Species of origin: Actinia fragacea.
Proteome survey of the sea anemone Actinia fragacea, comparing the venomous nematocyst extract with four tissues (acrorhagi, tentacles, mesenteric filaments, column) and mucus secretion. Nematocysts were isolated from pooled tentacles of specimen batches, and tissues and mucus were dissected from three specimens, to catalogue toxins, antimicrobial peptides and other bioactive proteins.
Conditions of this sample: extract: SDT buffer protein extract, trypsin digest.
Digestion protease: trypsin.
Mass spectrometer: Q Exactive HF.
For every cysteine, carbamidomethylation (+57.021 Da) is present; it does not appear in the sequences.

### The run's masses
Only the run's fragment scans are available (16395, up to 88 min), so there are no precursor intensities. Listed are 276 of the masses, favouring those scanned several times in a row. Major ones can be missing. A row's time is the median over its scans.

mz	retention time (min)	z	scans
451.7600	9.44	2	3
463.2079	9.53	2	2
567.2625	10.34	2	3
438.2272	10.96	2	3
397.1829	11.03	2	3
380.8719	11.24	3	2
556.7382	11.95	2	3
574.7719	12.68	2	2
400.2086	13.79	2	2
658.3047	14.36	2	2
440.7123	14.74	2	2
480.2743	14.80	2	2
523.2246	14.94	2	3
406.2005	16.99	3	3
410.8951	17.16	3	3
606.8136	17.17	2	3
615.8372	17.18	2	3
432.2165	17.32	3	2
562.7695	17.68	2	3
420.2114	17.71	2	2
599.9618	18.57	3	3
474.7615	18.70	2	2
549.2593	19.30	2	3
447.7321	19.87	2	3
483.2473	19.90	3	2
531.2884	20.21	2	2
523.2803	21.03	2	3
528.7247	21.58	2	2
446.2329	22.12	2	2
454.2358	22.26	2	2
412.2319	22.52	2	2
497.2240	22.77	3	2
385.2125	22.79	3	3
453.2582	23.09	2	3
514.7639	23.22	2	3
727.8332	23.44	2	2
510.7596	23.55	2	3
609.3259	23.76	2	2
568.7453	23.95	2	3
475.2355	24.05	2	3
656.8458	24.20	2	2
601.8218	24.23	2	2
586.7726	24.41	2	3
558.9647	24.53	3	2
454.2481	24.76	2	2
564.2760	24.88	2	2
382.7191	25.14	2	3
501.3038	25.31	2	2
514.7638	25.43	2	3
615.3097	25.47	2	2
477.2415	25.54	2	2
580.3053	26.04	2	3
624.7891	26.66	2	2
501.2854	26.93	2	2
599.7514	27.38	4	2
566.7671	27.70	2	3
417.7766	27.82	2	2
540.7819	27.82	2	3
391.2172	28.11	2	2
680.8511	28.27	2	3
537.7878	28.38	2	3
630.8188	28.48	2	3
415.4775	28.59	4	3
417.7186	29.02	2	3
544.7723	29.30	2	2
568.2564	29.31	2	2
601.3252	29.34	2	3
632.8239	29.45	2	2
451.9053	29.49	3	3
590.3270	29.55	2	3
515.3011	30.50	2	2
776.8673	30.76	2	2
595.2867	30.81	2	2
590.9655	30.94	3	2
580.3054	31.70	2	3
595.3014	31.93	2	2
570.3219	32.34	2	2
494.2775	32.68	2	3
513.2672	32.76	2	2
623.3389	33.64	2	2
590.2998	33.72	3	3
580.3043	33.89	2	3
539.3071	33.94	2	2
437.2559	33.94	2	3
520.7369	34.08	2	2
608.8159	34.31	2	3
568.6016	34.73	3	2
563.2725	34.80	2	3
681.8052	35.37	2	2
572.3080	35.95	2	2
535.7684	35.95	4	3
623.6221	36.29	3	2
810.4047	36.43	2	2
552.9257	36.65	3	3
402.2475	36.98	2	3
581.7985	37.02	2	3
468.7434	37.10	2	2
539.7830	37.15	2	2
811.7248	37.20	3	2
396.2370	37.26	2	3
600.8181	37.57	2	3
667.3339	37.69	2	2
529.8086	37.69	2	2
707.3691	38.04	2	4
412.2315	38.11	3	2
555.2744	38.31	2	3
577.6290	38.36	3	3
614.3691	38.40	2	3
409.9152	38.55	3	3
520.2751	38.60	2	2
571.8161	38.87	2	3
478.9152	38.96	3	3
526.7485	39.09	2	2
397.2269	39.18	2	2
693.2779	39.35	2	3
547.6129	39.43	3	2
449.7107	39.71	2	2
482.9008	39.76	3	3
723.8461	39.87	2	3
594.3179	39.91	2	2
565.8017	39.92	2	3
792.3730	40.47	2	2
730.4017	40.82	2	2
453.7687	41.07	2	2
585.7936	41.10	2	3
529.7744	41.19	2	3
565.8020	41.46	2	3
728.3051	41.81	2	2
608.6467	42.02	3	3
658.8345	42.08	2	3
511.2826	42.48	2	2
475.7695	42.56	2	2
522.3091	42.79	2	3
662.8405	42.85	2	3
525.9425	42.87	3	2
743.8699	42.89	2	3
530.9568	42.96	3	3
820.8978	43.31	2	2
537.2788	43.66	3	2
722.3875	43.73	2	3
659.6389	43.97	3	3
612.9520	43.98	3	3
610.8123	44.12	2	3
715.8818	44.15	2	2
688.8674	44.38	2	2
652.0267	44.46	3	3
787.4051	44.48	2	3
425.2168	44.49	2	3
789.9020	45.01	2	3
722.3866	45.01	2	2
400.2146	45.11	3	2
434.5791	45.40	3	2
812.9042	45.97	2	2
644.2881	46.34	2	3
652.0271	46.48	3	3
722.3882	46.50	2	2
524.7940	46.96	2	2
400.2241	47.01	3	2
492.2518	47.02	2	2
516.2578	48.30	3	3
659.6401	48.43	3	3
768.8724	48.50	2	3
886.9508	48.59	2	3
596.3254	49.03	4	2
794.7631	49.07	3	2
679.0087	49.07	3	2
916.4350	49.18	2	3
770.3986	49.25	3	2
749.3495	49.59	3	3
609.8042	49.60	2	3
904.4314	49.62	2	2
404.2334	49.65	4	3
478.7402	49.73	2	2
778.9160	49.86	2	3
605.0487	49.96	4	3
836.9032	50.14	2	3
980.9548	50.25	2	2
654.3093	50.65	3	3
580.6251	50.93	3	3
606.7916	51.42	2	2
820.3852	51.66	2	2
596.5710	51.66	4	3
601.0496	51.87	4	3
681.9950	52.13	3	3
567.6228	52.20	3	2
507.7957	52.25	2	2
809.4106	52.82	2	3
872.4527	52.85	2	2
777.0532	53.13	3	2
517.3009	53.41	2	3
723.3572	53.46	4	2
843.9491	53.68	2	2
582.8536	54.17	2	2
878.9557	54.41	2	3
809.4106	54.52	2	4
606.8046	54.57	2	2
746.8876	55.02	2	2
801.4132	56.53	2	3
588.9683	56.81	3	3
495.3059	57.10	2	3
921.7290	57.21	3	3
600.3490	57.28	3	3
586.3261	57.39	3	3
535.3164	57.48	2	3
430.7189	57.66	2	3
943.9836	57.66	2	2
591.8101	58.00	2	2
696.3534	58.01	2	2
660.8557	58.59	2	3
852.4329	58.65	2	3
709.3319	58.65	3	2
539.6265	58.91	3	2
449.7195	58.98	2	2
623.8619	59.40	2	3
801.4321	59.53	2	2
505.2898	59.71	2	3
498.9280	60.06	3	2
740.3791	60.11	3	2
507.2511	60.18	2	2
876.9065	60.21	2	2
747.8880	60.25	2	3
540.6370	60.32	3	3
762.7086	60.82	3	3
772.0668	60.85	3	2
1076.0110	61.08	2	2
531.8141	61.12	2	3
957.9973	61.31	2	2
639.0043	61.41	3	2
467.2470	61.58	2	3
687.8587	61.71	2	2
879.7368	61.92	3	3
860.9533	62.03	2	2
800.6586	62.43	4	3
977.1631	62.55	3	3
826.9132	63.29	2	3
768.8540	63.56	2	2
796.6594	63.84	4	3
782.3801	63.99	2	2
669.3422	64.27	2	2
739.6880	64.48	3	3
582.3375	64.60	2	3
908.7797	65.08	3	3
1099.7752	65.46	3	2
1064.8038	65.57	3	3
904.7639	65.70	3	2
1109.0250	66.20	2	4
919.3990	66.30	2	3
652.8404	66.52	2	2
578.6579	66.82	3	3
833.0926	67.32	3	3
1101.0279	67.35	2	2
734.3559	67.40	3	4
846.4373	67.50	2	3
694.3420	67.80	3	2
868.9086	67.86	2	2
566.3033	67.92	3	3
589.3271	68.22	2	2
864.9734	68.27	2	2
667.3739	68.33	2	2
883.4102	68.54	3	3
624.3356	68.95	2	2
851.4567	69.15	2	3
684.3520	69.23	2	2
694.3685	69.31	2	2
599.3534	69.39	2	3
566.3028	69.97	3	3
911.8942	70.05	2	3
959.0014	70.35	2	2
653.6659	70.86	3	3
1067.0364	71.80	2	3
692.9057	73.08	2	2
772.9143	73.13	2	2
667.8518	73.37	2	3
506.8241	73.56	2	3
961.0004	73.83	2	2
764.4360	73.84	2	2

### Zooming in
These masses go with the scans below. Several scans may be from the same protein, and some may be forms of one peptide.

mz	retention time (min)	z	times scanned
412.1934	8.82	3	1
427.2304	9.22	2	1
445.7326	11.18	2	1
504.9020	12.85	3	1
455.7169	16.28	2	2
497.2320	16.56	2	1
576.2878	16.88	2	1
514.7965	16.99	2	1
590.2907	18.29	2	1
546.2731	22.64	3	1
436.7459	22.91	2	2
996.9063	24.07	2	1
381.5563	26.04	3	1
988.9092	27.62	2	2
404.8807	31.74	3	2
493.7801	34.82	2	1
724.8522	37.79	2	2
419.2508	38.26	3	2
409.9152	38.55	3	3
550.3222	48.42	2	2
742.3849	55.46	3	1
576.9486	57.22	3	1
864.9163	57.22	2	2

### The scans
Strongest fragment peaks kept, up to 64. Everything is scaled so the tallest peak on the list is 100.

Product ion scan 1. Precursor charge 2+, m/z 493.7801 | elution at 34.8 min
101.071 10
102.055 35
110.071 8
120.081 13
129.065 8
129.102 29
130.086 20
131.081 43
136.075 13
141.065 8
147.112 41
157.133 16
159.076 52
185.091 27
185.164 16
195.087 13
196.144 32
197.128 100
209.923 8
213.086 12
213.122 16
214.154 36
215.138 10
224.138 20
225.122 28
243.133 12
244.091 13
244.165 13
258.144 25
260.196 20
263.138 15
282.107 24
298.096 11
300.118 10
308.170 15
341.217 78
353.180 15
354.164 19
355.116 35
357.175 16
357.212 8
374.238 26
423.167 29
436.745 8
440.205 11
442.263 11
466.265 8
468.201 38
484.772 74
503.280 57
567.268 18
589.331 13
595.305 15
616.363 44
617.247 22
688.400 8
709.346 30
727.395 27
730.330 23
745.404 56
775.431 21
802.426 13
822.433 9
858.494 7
Rank 1: QLEIENLK
Confidence in the match: very strong, 99%
Close rivals: none found
Fragment assignments:
101.071  a1
102.055  immonium E
129.102  y1-H2O
130.086  y1-NH3
147.112  y1
214.154  a2
224.138  b2-H2O
225.122  b2-NH3
260.196  y2
353.180  b3-H2O
354.164  b3-NH3
357.175  IEN internal
357.212  y3-NH3
374.238  y3
466.265  b4-H2O
484.772  p-H2O 2+
503.280  y4
595.305  b5-H2O
616.363  y5
709.346  b6-H2O
727.395  y6-H2O
745.404  y6
822.433  b7-H2O
858.494  y7

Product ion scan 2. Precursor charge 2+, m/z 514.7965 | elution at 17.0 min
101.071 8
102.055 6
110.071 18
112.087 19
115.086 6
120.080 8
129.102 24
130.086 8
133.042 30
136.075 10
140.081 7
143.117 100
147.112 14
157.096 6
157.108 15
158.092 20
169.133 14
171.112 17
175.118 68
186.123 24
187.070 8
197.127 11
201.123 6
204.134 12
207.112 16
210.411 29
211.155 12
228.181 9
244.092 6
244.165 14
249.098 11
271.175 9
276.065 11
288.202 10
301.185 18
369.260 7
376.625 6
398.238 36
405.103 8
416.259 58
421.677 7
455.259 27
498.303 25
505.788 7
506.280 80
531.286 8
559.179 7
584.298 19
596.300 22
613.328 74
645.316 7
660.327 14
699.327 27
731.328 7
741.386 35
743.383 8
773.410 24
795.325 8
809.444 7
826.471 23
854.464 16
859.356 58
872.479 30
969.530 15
Rank 1: RVLEDQLR
Confidence in the match: very strong, 99%
Close rivals: none found
Fragment assignments:
101.071  immonium Q
102.055  immonium E
112.087  immonium R-NH3
157.108  y1-H2O
158.092  y1-NH3
175.118  y1
228.181  a2
244.092  DQ internal
271.175  y2-NH3
288.202  y2
369.260  b3
416.259  y3
498.303  b4
505.788  p-H2O 2+
506.280  p-NH3 2+
531.286  y4
596.300  b5-NH3
613.328  b5
660.327  y5
741.386  b6
773.410  y6
826.471  a7
854.464  b7
872.479  y7

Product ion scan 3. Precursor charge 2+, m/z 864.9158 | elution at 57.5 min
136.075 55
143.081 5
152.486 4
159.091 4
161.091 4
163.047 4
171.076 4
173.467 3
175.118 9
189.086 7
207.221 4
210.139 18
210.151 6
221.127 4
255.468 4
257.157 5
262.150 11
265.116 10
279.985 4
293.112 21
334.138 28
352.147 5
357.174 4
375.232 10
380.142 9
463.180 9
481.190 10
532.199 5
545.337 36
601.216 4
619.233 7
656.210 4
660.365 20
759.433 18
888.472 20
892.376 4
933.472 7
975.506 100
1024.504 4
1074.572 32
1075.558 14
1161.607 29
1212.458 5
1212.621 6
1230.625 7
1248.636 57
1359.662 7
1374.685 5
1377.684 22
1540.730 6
Rank 1: STYESSVSEVDGLLSR
Confidence in the match: very strong, 99%
Close rivals: none found
Fragment assignments:
136.075  immonium Y
161.091  a2
171.076  b2-H2O
175.118  y1
189.086  b2
262.150  y2
265.116  TY internal
293.112  YE internal
334.138  b3-H2O
352.147  b3
375.232  y3
380.142  YES internal
463.180  b4-H2O
481.190  b4
545.337  y5
660.365  y6
759.433  y7
888.472  y8
975.506  y9
1074.572  y10
1161.607  y11
1230.625  y12-H2O
1248.636  y12
1359.662  y13-H2O
1377.684  y13
1540.730  y14

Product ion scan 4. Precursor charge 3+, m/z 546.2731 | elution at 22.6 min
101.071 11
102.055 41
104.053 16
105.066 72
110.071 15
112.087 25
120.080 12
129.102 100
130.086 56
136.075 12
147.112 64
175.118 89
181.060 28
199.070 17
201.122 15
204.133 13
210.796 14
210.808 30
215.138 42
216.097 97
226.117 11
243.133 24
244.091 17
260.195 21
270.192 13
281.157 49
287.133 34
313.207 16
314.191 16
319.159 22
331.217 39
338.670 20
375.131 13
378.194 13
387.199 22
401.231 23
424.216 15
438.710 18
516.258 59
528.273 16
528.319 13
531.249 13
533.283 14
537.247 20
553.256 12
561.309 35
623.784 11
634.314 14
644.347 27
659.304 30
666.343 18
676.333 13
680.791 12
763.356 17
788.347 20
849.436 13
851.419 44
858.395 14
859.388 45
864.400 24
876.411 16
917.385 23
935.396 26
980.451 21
Rank 1: RLMDKETENEMLK
Confidence in the match: very strong, 99%
Close rivals: none found
Fragment assignments:
102.055  immonium E
104.053  immonium M
112.087  immonium R-NH3
129.102  y1-H2O
130.086  y1-NH3
147.112  y1
201.122  b3 2+
260.195  y2
270.192  b2
375.131  NEM internal
378.194  b6-H2O 2+
387.199  b6 2+
401.231  b3
516.258  b4
623.784  b10 2+
634.314  y5
644.347  b5
680.791  b11-NH3 2+
763.356  y6
864.400  y7

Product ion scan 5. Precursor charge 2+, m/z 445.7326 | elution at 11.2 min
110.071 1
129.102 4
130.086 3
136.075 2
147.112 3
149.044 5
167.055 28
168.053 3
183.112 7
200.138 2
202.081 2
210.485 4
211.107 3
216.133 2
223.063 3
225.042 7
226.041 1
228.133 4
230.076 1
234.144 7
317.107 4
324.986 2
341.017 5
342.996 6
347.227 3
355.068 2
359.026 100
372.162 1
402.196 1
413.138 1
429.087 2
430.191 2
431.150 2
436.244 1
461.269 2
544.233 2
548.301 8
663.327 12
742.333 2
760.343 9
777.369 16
Rank 1: VQDSVAGSK
Confidence in the match: very strong, 99%
Close rivals: none found
Fragment assignments:
129.102  y1-H2O
130.086  y1-NH3
147.112  y1
200.138  a2
211.107  b2-NH3
216.133  y2-H2O
228.133  b2
234.144  y2
402.196  a4
430.191  b4
461.269  y5
548.301  y6
663.327  y7

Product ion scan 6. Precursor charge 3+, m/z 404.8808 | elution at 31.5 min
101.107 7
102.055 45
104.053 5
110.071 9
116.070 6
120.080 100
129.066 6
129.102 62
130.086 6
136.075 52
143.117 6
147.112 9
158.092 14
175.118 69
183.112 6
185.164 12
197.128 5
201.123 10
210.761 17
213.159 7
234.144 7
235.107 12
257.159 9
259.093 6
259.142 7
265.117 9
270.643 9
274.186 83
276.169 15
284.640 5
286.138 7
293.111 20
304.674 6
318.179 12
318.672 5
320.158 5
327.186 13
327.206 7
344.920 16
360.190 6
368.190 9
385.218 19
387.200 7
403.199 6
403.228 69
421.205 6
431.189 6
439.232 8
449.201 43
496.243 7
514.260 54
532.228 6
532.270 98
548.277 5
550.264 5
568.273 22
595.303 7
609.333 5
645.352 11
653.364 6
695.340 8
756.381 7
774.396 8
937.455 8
Rank 1: FKYEIEEVR
Confidence in the match: very strong, 99%
Close rivals: none found
Fragment assignments:
101.107  immonium K
102.055  immonium E
120.080  immonium F
136.075  immonium Y
158.092  y1-NH3
175.118  y1
257.159  y2-NH3
259.093  EE internal
259.142  b2-NH3
265.117  YE-CO internal
274.186  y2
276.169  b2
284.640  b4 2+
293.111  YE internal
385.218  y3-H2O
403.199  KYE-H2O internal
403.228  y3
421.205  KYE internal
439.232  b3
514.260  y4-H2O
532.270  y4
550.264  b4-H2O
568.273  b4
645.352  y5
756.381  y6-H2O
774.396  y6
937.455  y7

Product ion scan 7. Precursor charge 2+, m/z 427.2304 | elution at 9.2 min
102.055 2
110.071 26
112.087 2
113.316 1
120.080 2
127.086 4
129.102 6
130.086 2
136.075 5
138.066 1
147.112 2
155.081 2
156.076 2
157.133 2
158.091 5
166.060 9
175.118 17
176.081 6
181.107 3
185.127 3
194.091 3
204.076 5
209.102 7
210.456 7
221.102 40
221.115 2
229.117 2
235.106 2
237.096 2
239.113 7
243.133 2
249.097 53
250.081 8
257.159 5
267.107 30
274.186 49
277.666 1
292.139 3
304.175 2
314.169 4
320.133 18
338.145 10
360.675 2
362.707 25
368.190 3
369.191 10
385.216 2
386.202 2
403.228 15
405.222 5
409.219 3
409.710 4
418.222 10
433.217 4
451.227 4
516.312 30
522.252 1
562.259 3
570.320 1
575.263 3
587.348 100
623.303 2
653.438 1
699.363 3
Rank 1: EHAIEVR
Confidence in the match: very strong, 99%
Close rivals: none found
Fragment assignments:
102.055  a1
110.071  immonium H
112.087  immonium R-NH3
157.133  AI-CO internal
158.091  y1-NH3
175.118  y1
181.107  HA-CO internal
185.127  AI internal
209.102  HA internal
229.117  EV internal
239.113  a2
243.133  IE internal
249.097  b2-H2O
257.159  y2-NH3
267.107  b2
274.186  y2
314.169  AIE internal
320.133  b3-H2O
338.145  b3
362.707  y6 2+
385.216  y3-H2O
386.202  y3-NH3
403.228  y3
418.222  p-H2O 2+
433.217  b4-H2O
451.227  b4
516.312  y4
562.259  b5-H2O
570.320  y5-NH3
587.348  y5

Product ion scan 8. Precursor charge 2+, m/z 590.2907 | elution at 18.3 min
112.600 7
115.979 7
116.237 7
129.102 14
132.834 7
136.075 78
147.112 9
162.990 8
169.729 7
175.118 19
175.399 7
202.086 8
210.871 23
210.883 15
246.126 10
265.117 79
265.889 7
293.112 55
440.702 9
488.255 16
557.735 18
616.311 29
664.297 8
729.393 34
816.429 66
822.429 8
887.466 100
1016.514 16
Rank 1: YEASLQNAQR
Confidence in the match: very strong, 99%
Close rivals: none found
Fragment assignments:
136.075  immonium Y
175.118  y1
265.117  a2
293.112  b2
488.255  y4
616.311  y5
729.393  y6
816.429  y7
887.466  y8
1016.514  y9

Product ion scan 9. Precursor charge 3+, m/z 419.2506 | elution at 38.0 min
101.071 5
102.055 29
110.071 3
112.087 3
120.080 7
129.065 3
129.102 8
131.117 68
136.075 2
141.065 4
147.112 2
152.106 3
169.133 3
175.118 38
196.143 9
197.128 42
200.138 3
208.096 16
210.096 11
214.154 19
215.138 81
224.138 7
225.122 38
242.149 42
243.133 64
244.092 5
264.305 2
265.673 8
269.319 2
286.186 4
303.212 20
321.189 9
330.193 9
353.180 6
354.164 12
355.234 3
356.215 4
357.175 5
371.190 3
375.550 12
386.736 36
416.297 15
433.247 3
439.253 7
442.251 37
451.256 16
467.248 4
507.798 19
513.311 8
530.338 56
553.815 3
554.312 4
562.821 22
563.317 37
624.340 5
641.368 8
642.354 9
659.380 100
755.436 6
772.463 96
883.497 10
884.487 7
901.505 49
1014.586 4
Compared with scan 1, this peptide measures about 269.18 Da heavier. Moved by the same mass: scan 1's y1 to 416.297 (y3 here), y4 to 772.463 (y6 here), y6 to 1014.586 (y8 here).
Rank 1: LQLEIENLKR
Confidence in the match: very strong, 99%
Close rivals: none found
Fragment assignments:
101.071  immonium Q
102.055  immonium E
112.087  immonium R-NH3
175.118  y1
200.138  y3-NH3 2+
214.154  a2
215.138  LE-CO internal
224.138  b2-H2O
225.122  b2-NH3
242.149  b2
243.133  LE internal
244.092  EN internal
265.673  y4 2+
286.186  y2-NH3
303.212  y2
321.189  y5-H2O 2+
330.193  y5 2+
353.180  QLE-H2O internal
355.234  b3
356.215  LEI internal
357.175  IEN internal
371.190  QLE internal
386.736  y6 2+
416.297  y3
442.251  y7-H2O 2+
451.256  y7 2+
467.248  b4-NH3
507.798  y8 2+
513.311  y4-NH3
530.338  y4
562.821  y9-H2O 2+
563.317  y9-NH3 2+
641.368  y5-H2O
642.354  y5-NH3
659.380  y5
755.436  y6-NH3
772.463  y6
883.497  y7-H2O
884.487  y7-NH3
901.505  y7
1014.586  y8

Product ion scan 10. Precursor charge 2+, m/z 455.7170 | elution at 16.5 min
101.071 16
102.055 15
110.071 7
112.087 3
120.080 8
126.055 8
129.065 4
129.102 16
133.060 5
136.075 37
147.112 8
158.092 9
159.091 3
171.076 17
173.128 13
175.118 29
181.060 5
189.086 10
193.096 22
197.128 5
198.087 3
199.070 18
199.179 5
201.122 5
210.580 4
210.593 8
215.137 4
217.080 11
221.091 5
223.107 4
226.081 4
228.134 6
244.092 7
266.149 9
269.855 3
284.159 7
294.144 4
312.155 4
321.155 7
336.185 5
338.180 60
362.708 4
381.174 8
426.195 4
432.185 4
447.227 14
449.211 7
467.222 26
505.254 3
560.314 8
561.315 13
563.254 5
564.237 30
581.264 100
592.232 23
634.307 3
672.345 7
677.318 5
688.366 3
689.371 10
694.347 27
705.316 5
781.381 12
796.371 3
Rank 1: ESINEYR
Confidence in the match: very strong, 99%
Close rivals: none found
Fragment assignments:
102.055  a1
112.087  immonium R-NH3
136.075  immonium Y
158.092  y1-NH3
173.128  SI-CO internal
175.118  y1
189.086  a2
199.070  b2-H2O
201.122  SI internal
217.080  b2
226.081  NE-H2O internal
228.134  IN internal
244.092  NE internal
312.155  b3-H2O
321.155  y2-NH3
338.180  y2
426.195  b4-H2O
449.211  y3-H2O
467.222  y3
563.254  y4-H2O
564.237  y4-NH3
581.264  y4
677.318  y5-NH3
694.347  y5
781.381  y6

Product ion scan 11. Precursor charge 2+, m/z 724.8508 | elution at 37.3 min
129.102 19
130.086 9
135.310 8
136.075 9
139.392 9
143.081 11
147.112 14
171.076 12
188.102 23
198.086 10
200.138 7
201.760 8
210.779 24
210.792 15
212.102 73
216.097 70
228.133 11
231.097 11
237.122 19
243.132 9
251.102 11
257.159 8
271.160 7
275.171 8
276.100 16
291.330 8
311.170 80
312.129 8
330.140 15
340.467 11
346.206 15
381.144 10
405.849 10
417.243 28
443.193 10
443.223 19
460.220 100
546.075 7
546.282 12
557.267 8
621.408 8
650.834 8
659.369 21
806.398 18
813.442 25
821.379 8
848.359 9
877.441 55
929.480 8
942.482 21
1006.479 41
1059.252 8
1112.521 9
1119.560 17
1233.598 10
Rank 1: NTNLEAM(ox)LEAAQK
Confidence in the match: strong, 90%
Close rivals: none found
Fragment assignments:
129.102  y1-H2O
130.086  y1-NH3
147.112  y1
188.102  a2
198.086  b2-H2O
216.097  b2
257.159  y2-H2O
275.171  y2
312.129  b3-H2O
330.140  b3
346.206  y3
417.243  y4
443.223  b4
546.282  y5
659.369  y6
806.398  y7
813.442  y8-CH4SO
877.441  y8
942.482  y9-CH4SO
1006.479  y9
1119.560  y10
1233.598  y11

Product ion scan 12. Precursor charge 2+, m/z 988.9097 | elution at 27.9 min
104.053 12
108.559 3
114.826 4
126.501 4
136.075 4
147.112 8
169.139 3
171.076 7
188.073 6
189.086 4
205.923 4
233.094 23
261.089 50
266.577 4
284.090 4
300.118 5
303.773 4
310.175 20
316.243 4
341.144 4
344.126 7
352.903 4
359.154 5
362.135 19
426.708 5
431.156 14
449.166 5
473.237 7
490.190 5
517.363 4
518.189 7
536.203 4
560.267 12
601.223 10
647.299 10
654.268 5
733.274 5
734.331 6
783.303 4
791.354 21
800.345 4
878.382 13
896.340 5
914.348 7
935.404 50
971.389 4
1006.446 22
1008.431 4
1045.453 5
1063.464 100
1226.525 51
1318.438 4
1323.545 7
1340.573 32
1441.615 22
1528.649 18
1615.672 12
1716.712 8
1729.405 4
Rank 1: METSSTNYGAGSGSSSYYK
Confidence in the match: very strong, 99%
Close rivals: none found
Fragment assignments:
104.053  immonium M
136.075  immonium Y
147.112  y1
171.076  TS-H2O internal
189.086  TS internal
233.094  a2
261.089  b2
310.175  y2
344.126  b3-H2O
362.135  b3
431.156  b4-H2O
449.166  b4
473.237  y3
518.189  b5-H2O
536.203  b5
560.267  y4
647.299  y5
733.274  b7-H2O
734.331  y6
791.354  y7
878.382  y8
896.340  b8-H2O
914.348  b8
935.404  y9
1006.446  y10
1045.453  y11-H2O
1063.464  y11
1226.525  y12
1323.545  y13-NH3
1340.573  y13
1441.615  y14
1528.649  y15
1615.672  y16
1716.712  y17

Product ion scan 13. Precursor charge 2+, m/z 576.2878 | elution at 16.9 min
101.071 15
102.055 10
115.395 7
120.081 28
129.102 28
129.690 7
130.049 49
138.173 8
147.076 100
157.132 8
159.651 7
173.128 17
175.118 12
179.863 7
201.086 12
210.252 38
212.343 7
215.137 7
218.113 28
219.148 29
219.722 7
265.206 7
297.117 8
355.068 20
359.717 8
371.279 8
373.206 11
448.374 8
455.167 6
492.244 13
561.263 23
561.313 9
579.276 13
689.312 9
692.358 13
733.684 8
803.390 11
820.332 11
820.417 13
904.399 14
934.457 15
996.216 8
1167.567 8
Rank 1: KYEASLQNAQ
Confidence in the match: very strong, 99%
Close rivals: none found
Fragment assignments:
101.071  immonium Q
102.055  immonium E
130.049  y1-NH3
147.076  y1
201.086  y2-NH3
218.113  y2
492.244  b4
561.263  b5-H2O
579.276  b5
692.358  b6
803.390  b7-NH3
820.417  b7
934.457  b8

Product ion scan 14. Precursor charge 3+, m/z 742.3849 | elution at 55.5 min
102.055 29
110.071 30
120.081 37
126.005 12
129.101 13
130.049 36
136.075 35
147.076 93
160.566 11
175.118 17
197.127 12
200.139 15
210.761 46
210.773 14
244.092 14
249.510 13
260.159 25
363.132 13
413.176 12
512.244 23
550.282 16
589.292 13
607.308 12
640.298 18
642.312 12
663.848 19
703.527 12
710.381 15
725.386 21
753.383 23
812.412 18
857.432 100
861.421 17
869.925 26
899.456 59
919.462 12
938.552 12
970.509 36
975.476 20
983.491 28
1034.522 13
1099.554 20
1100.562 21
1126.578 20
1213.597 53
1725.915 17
Rank 1: VRELETEIENISSTHVQLQ
Confidence in the match: very strong, 99%
Close rivals: none found
Fragment assignments:
102.055  immonium E
110.071  immonium H
120.081  b2-NH3 2+
130.049  y1-NH3
147.076  y1
244.092  EN internal
260.159  y2
413.176  SSTH internal
550.282  b9 2+
607.308  b10 2+
663.848  b11 2+
710.381  b6-H2O
725.386  y6
812.412  y7
857.432  b7
861.421  b15-NH3 2+
869.925  b15 2+
899.456  y8
919.462  b16 2+
970.509  b8
983.491  b17 2+
1099.554  b9
1100.562  b9 M+1
1126.578  y10
1213.597  b10

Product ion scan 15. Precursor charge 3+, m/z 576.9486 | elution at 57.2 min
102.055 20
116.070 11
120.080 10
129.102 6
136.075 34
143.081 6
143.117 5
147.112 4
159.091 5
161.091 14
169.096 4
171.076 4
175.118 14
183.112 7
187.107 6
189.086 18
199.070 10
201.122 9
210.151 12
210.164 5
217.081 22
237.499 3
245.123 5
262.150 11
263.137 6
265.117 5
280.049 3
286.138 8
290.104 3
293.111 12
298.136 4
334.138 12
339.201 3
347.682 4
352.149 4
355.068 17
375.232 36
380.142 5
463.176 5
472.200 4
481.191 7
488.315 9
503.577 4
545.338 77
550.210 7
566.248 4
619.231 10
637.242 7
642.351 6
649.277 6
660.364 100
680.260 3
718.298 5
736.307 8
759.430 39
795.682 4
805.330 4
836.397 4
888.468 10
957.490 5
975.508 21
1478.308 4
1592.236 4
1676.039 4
Same neutral mass as scan 3, at another charge and at about the same time. Shared peaks include scan 3's y1, y2, y3, y5, y6, y7, y8 and y9.
Rank 1: STYESSVSEVDGLLSR
Confidence in the match: very strong, 99%
Close rivals: none found
Fragment assignments:
102.055  immonium E
136.075  immonium Y
161.091  a2
169.096  SV-H2O internal
171.076  b2-H2O
175.118  y1
183.112  LS-H2O internal
187.107  SV internal
189.086  b2
199.070  ES-H2O internal
201.122  LS internal
217.081  ES internal
245.123  y2-NH3
262.150  y2
265.117  TY internal
286.138  DGL internal
293.111  YE internal
334.138  b3-H2O
352.149  b3
375.232  y3
380.142  YES internal
463.176  b4-H2O
481.191  b4
488.315  y4
545.338  y5
550.210  b5-H2O
637.242  b6-H2O
642.351  y6-H2O
660.364  y6
736.307  b7-H2O
759.430  y7
888.468  y8
957.490  y9-H2O
975.508  y9

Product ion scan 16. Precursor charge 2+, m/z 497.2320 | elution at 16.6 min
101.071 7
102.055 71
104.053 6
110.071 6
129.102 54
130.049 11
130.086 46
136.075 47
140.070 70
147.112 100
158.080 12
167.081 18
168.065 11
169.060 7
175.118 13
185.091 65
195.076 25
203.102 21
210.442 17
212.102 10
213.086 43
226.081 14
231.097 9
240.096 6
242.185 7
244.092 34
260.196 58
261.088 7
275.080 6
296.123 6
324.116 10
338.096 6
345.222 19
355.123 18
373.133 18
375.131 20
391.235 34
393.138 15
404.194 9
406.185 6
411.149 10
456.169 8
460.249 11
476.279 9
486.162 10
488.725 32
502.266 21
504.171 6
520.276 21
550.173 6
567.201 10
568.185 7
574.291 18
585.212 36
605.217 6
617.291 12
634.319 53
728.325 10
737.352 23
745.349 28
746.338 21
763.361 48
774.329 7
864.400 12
Relative to scan 4, this peptide measures about 643.35 Da lighter. The peaks in common include that scan's y1, y2, y5 and y6.
Rank 1: ETENEMLK
Confidence in the match: very strong, 99%
Close rivals: none found
Fragment assignments:
102.055  a1
104.053  immonium M
129.102  y1-H2O
130.086  y1-NH3
147.112  y1
203.102  a2
213.086  b2-H2O
226.081  EN-H2O internal
231.097  b2
242.185  y2-H2O
244.092  EN internal
260.196  y2
261.088  EM internal
355.123  ENE-H2O internal
373.133  ENE internal
375.131  NEM internal
391.235  y3
456.169  b4-H2O
502.266  y4-H2O
504.171  ENEM internal
520.276  y4
585.212  b5-H2O
617.291  y5-NH3
634.319  y5
745.349  y6-H2O
746.338  y6-NH3
763.361  y6

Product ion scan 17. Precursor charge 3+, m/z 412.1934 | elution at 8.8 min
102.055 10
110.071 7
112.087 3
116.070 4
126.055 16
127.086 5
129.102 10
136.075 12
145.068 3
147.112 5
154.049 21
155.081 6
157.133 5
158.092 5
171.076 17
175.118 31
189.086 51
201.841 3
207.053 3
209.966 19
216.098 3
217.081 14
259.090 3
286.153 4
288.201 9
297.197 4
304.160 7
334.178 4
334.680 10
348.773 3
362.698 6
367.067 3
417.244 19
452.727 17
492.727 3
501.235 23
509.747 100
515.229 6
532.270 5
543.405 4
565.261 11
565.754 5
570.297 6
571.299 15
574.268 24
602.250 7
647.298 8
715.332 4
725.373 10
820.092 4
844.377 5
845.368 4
Rank 1: SENTRDDLER
Confidence in the match: very strong, 99%
Close rivals: none found
Fragment assignments:
102.055  immonium E
112.087  immonium R-NH3
158.092  y1-NH3
175.118  y1
189.086  a2
216.098  NT internal
217.081  b2
286.153  y2-H2O
304.160  y2
417.244  y3
452.727  y7 2+
501.235  y8-NH3 2+
509.747  y8 2+
532.270  y4
565.261  y9-H2O 2+
565.754  y9-NH3 2+
574.268  y9 2+
647.298  y5

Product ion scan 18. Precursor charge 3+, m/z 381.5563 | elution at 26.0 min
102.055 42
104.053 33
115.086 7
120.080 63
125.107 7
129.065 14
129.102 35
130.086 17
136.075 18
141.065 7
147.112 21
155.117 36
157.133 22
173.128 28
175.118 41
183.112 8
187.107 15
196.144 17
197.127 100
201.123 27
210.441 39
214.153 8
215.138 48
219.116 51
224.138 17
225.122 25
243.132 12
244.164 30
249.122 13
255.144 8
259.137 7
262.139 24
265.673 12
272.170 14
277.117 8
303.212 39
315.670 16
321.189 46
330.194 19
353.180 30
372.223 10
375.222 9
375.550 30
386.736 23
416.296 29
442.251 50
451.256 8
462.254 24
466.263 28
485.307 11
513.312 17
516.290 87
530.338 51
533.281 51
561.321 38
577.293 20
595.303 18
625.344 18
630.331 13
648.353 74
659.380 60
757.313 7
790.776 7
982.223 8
Compared with scan 9, the neutral mass is about 113.08 Da lighter. The peaks in common include scan 9's y2, y3, y4, y4 2+, y5, y5 2+, y6 2+ and y7 2+.
Rank 1: QLEIENLKR
Confidence in the match: very strong, 99%
Close rivals: none found
Fragment assignments:
102.055  immonium E
175.118  y1
214.153  a2
224.138  b2-H2O
225.122  b2-NH3
265.673  y4 2+
303.212  y2
321.189  y5-H2O 2+
330.194  y5 2+
353.180  b3-H2O
375.550  p-H2O 3+
386.736  y6 2+
416.296  y3
442.251  y7-H2O 2+
451.256  y7 2+
466.263  b4-H2O
513.312  y4-NH3
530.338  y4
595.303  b5-H2O
659.380  y5

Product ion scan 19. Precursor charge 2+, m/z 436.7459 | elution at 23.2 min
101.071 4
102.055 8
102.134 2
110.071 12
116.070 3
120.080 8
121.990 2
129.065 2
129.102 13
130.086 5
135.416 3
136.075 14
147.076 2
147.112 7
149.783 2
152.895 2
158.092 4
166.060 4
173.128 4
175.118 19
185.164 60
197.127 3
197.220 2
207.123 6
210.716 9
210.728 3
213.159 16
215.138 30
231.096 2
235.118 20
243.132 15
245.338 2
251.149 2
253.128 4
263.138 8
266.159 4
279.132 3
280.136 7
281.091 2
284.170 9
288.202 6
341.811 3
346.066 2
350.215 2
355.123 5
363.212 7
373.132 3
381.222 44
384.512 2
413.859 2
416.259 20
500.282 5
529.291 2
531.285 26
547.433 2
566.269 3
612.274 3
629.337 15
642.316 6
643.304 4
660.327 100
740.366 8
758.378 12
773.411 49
Compared with scan 2, this peptide measures about 156.10 Da lighter. Shared peaks include scan 2's y1, y2, y3, y4, y5 and y6. Moved by the same mass: that scan's b3 to 213.159 (b2 here).
Rank 1: VLEDQLR
Confidence in the match: very strong, 99%
Close rivals: none found
Fragment assignments:
101.071  immonium Q
102.055  immonium E
158.092  y1-NH3
175.118  y1
185.164  a2
213.159  b2
215.138  LE-CO internal
243.132  LE internal
288.202  y2
355.123  EDQ-H2O internal
373.132  EDQ internal
416.259  y3
531.285  y4
642.316  y5-H2O
643.304  y5-NH3
660.327  y5
773.411  y6

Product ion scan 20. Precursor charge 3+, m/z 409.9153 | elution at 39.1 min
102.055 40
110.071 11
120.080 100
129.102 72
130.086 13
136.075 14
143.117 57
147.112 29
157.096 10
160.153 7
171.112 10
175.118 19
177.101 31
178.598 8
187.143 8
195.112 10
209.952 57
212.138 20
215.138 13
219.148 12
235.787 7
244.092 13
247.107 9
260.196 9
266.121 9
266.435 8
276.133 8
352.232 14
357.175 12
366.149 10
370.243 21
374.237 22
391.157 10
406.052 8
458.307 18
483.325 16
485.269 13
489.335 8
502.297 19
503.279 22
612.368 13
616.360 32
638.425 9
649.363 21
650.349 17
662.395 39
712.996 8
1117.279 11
Compared with scan 1, this peptide measures about 241.18 Da heavier. Recurring here: that scan's y1, y2, y3, y4 and y5.
Rank 1: KLQLEIENLK
Confidence in the match: very strong, 99%
Close rivals: none found
Fragment assignments:
102.055  immonium E
129.102  y1-H2O
130.086  y1-NH3
147.112  y1
260.196  y2
352.232  b3-H2O
357.175  IEN internal
370.243  b3
374.237  y3
483.325  b4
485.269  y4-H2O
503.279  y4
612.368  b5
616.360  y5

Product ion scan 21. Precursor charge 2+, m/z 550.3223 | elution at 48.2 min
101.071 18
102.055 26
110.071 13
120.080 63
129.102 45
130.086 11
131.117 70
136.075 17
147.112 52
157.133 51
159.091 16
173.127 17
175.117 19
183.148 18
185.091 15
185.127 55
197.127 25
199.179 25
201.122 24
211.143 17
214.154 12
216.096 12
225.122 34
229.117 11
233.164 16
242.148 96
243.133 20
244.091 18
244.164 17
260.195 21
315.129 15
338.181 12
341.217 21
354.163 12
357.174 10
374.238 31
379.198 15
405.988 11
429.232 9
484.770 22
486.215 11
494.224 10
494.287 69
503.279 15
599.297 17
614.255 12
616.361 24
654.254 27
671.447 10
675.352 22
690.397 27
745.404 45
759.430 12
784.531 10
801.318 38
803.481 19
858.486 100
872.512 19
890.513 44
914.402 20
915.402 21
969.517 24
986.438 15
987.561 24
Relative to scan 1, this peptide measures about 113.08 Da heavier. The peaks in common include that scan's y1, y2, y3, y4, y5, y6 and y7.
Rank 1: LQLEIENLK
Confidence in the match: very strong, 99%
Close rivals: none found
Fragment assignments:
101.071  immonium Q
102.055  immonium E
129.102  y1-H2O
130.086  y1-NH3
147.112  y1
214.154  a2
225.122  b2-NH3
242.148  b2
260.195  y2
357.174  IEN internal
374.238  y3
484.770  y8-H2O 2+
486.215  EIEN internal
503.279  y4
616.361  y5
745.404  y6
858.486  y7
969.517  y8-NH3

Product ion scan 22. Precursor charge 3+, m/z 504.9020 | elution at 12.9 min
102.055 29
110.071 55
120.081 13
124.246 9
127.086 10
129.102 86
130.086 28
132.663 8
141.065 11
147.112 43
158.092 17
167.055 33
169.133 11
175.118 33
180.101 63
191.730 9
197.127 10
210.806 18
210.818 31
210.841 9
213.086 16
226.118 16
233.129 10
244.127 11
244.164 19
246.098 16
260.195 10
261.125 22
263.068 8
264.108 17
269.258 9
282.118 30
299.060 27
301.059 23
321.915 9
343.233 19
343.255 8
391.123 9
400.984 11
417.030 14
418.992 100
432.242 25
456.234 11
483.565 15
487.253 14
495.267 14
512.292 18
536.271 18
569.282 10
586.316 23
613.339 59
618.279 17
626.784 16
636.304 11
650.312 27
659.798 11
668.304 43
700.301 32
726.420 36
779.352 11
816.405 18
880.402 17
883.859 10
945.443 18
Rank 1: LM(ox)DKETENEM(ox)LK
Confidence in the match: very strong, 99%
Close rivals: none found
Fragment assignments:
102.055  immonium E
129.102  y1-H2O
130.086  y1-NH3
147.112  y1
197.127  b2-CH4SO
233.129  a2
260.195  y2
261.125  b2
343.233  y3-CH4SO
483.565  p-CH4SO 3+
536.271  y4
586.316  y5-CH4SO
618.279  y10-NH3 2+
626.784  y10 2+
650.312  y5
668.304  y11-CH4SO 2+
700.301  y11 2+
779.352  y6
816.405  y7-CH4SO
880.402  y7
945.443  y8-CH4SO

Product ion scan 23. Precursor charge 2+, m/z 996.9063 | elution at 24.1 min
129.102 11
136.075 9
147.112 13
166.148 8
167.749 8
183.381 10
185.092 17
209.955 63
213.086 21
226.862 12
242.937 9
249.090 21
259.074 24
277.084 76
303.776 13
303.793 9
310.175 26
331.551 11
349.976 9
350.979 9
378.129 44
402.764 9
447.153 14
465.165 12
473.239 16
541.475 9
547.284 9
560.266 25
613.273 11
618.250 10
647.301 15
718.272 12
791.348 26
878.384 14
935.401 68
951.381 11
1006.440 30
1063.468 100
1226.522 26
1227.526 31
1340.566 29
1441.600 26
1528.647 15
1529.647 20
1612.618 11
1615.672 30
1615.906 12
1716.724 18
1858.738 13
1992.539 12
Against scan 12, the neutral mass is about 15.99 Da heavier. Recurring here: that scan's y10, y11, y12, y13, y14, y15, y16 and y17. Shifted by that mass: that scan's b2 to 277.084, b3 to 378.129, b4 to 465.165.
Rank 1: M(ox)ETSSTNYGAGSGSSSYYK
Confidence in the match: very strong, 99%
Close rivals: none found
Fragment assignments:
129.102  y1-H2O
136.075  immonium Y
147.112  y1
213.086  b2-CH4SO
249.090  a2
259.074  b2-H2O
277.084  b2
310.175  y2
378.129  b3
447.153  b4-H2O
465.165  b4
473.239  y3
560.266  y4
647.301  y5
791.348  y7
878.384  y8
935.401  y9
1006.440  y10
1063.468  y11
1226.522  y12
1227.526  y12 M+1
1340.566  y13
1441.600  y14
1528.647  y15
1529.647  y15 M+1
1615.672  y16
1716.724  y17

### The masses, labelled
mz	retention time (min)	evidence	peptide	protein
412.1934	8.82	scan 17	SENTRDDLER	Major antigen-like (A0A6P8ILG1)
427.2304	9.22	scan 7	EHAIEVR	Major antigen-like (A0A6P8ILG1)
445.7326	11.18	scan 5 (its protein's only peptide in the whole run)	VQDSVAGSK	Transcription factor HES-1-like (A0A6P8IDI8) (rests on one peptide)
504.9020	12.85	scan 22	LM(ox)DKETENEM(ox)LK	Major antigen-like (A0A6P8ILG1)
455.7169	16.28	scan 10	ESINEYR	Major antigen-like (A0A6P8ILG1)
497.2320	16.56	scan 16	ETENEMLK	Major antigen-like (A0A6P8ILG1)
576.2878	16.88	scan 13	KYEASLQNAQ	Major antigen-like (A0A6P8ILG1)
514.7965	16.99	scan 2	RVLEDQLR	Major antigen-like (A0A6P8ILG1)
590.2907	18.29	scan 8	YEASLQNAQR	Major antigen-like (A0A6P8ILG1)
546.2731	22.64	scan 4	RLMDKETENEMLK	Major antigen-like (A0A6P8ILG1)
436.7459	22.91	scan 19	VLEDQLR	Major antigen-like (A0A6P8ILG1)
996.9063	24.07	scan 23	M(ox)ETSSTNYGAGSGSSSYYK	Major antigen-like (A0A6P8ILG1)
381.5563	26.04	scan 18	QLEIENLKR	Major antigen-like (A0A6P8ILG1)
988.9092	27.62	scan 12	METSSTNYGAGSGSSSYYK	Major antigen-like (A0A6P8ILG1)
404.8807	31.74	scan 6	FKYEIEEVR	Major antigen-like (A0A6P8ILG1)
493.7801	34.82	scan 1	QLEIENLK	Major antigen-like (A0A6P8ILG1)
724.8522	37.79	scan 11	NTNLEAM(ox)LEAAQK	Major antigen-like (A0A6P8ILG1)
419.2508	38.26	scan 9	LQLEIENLKR	Major antigen-like (A0A6P8ILG1)
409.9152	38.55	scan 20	KLQLEIENLK	Major antigen-like (A0A6P8ILG1)
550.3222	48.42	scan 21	LQLEIENLK	Major antigen-like (A0A6P8ILG1)
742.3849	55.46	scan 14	VRELETEIENISSTHVQLQ	Major antigen-like (A0A6P8ILG1)
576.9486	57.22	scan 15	STYESSVSEVDGLLSR	Major antigen-like (A0A6P8ILG1)
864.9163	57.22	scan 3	STYESSVSEVDGLLSR	Major antigen-like (A0A6P8ILG1)

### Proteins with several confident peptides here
- Scans 1, 2, 3, 4, 6, 7, 8, 9, 10, 11, 12, 13, 14, 15, 16, 17, 18, 19, 20, 21, 22 and 23: 20 peptides of Major antigen-like (LOC116302485, A0A6P8ILG1, Actinia tenebrosa). These scans cover residues 15-33, 72-80, 82-99, 102-109, 128-140, 252-262, 283-289, 418-452, 498-507 and 516-528 of its 2835 residues.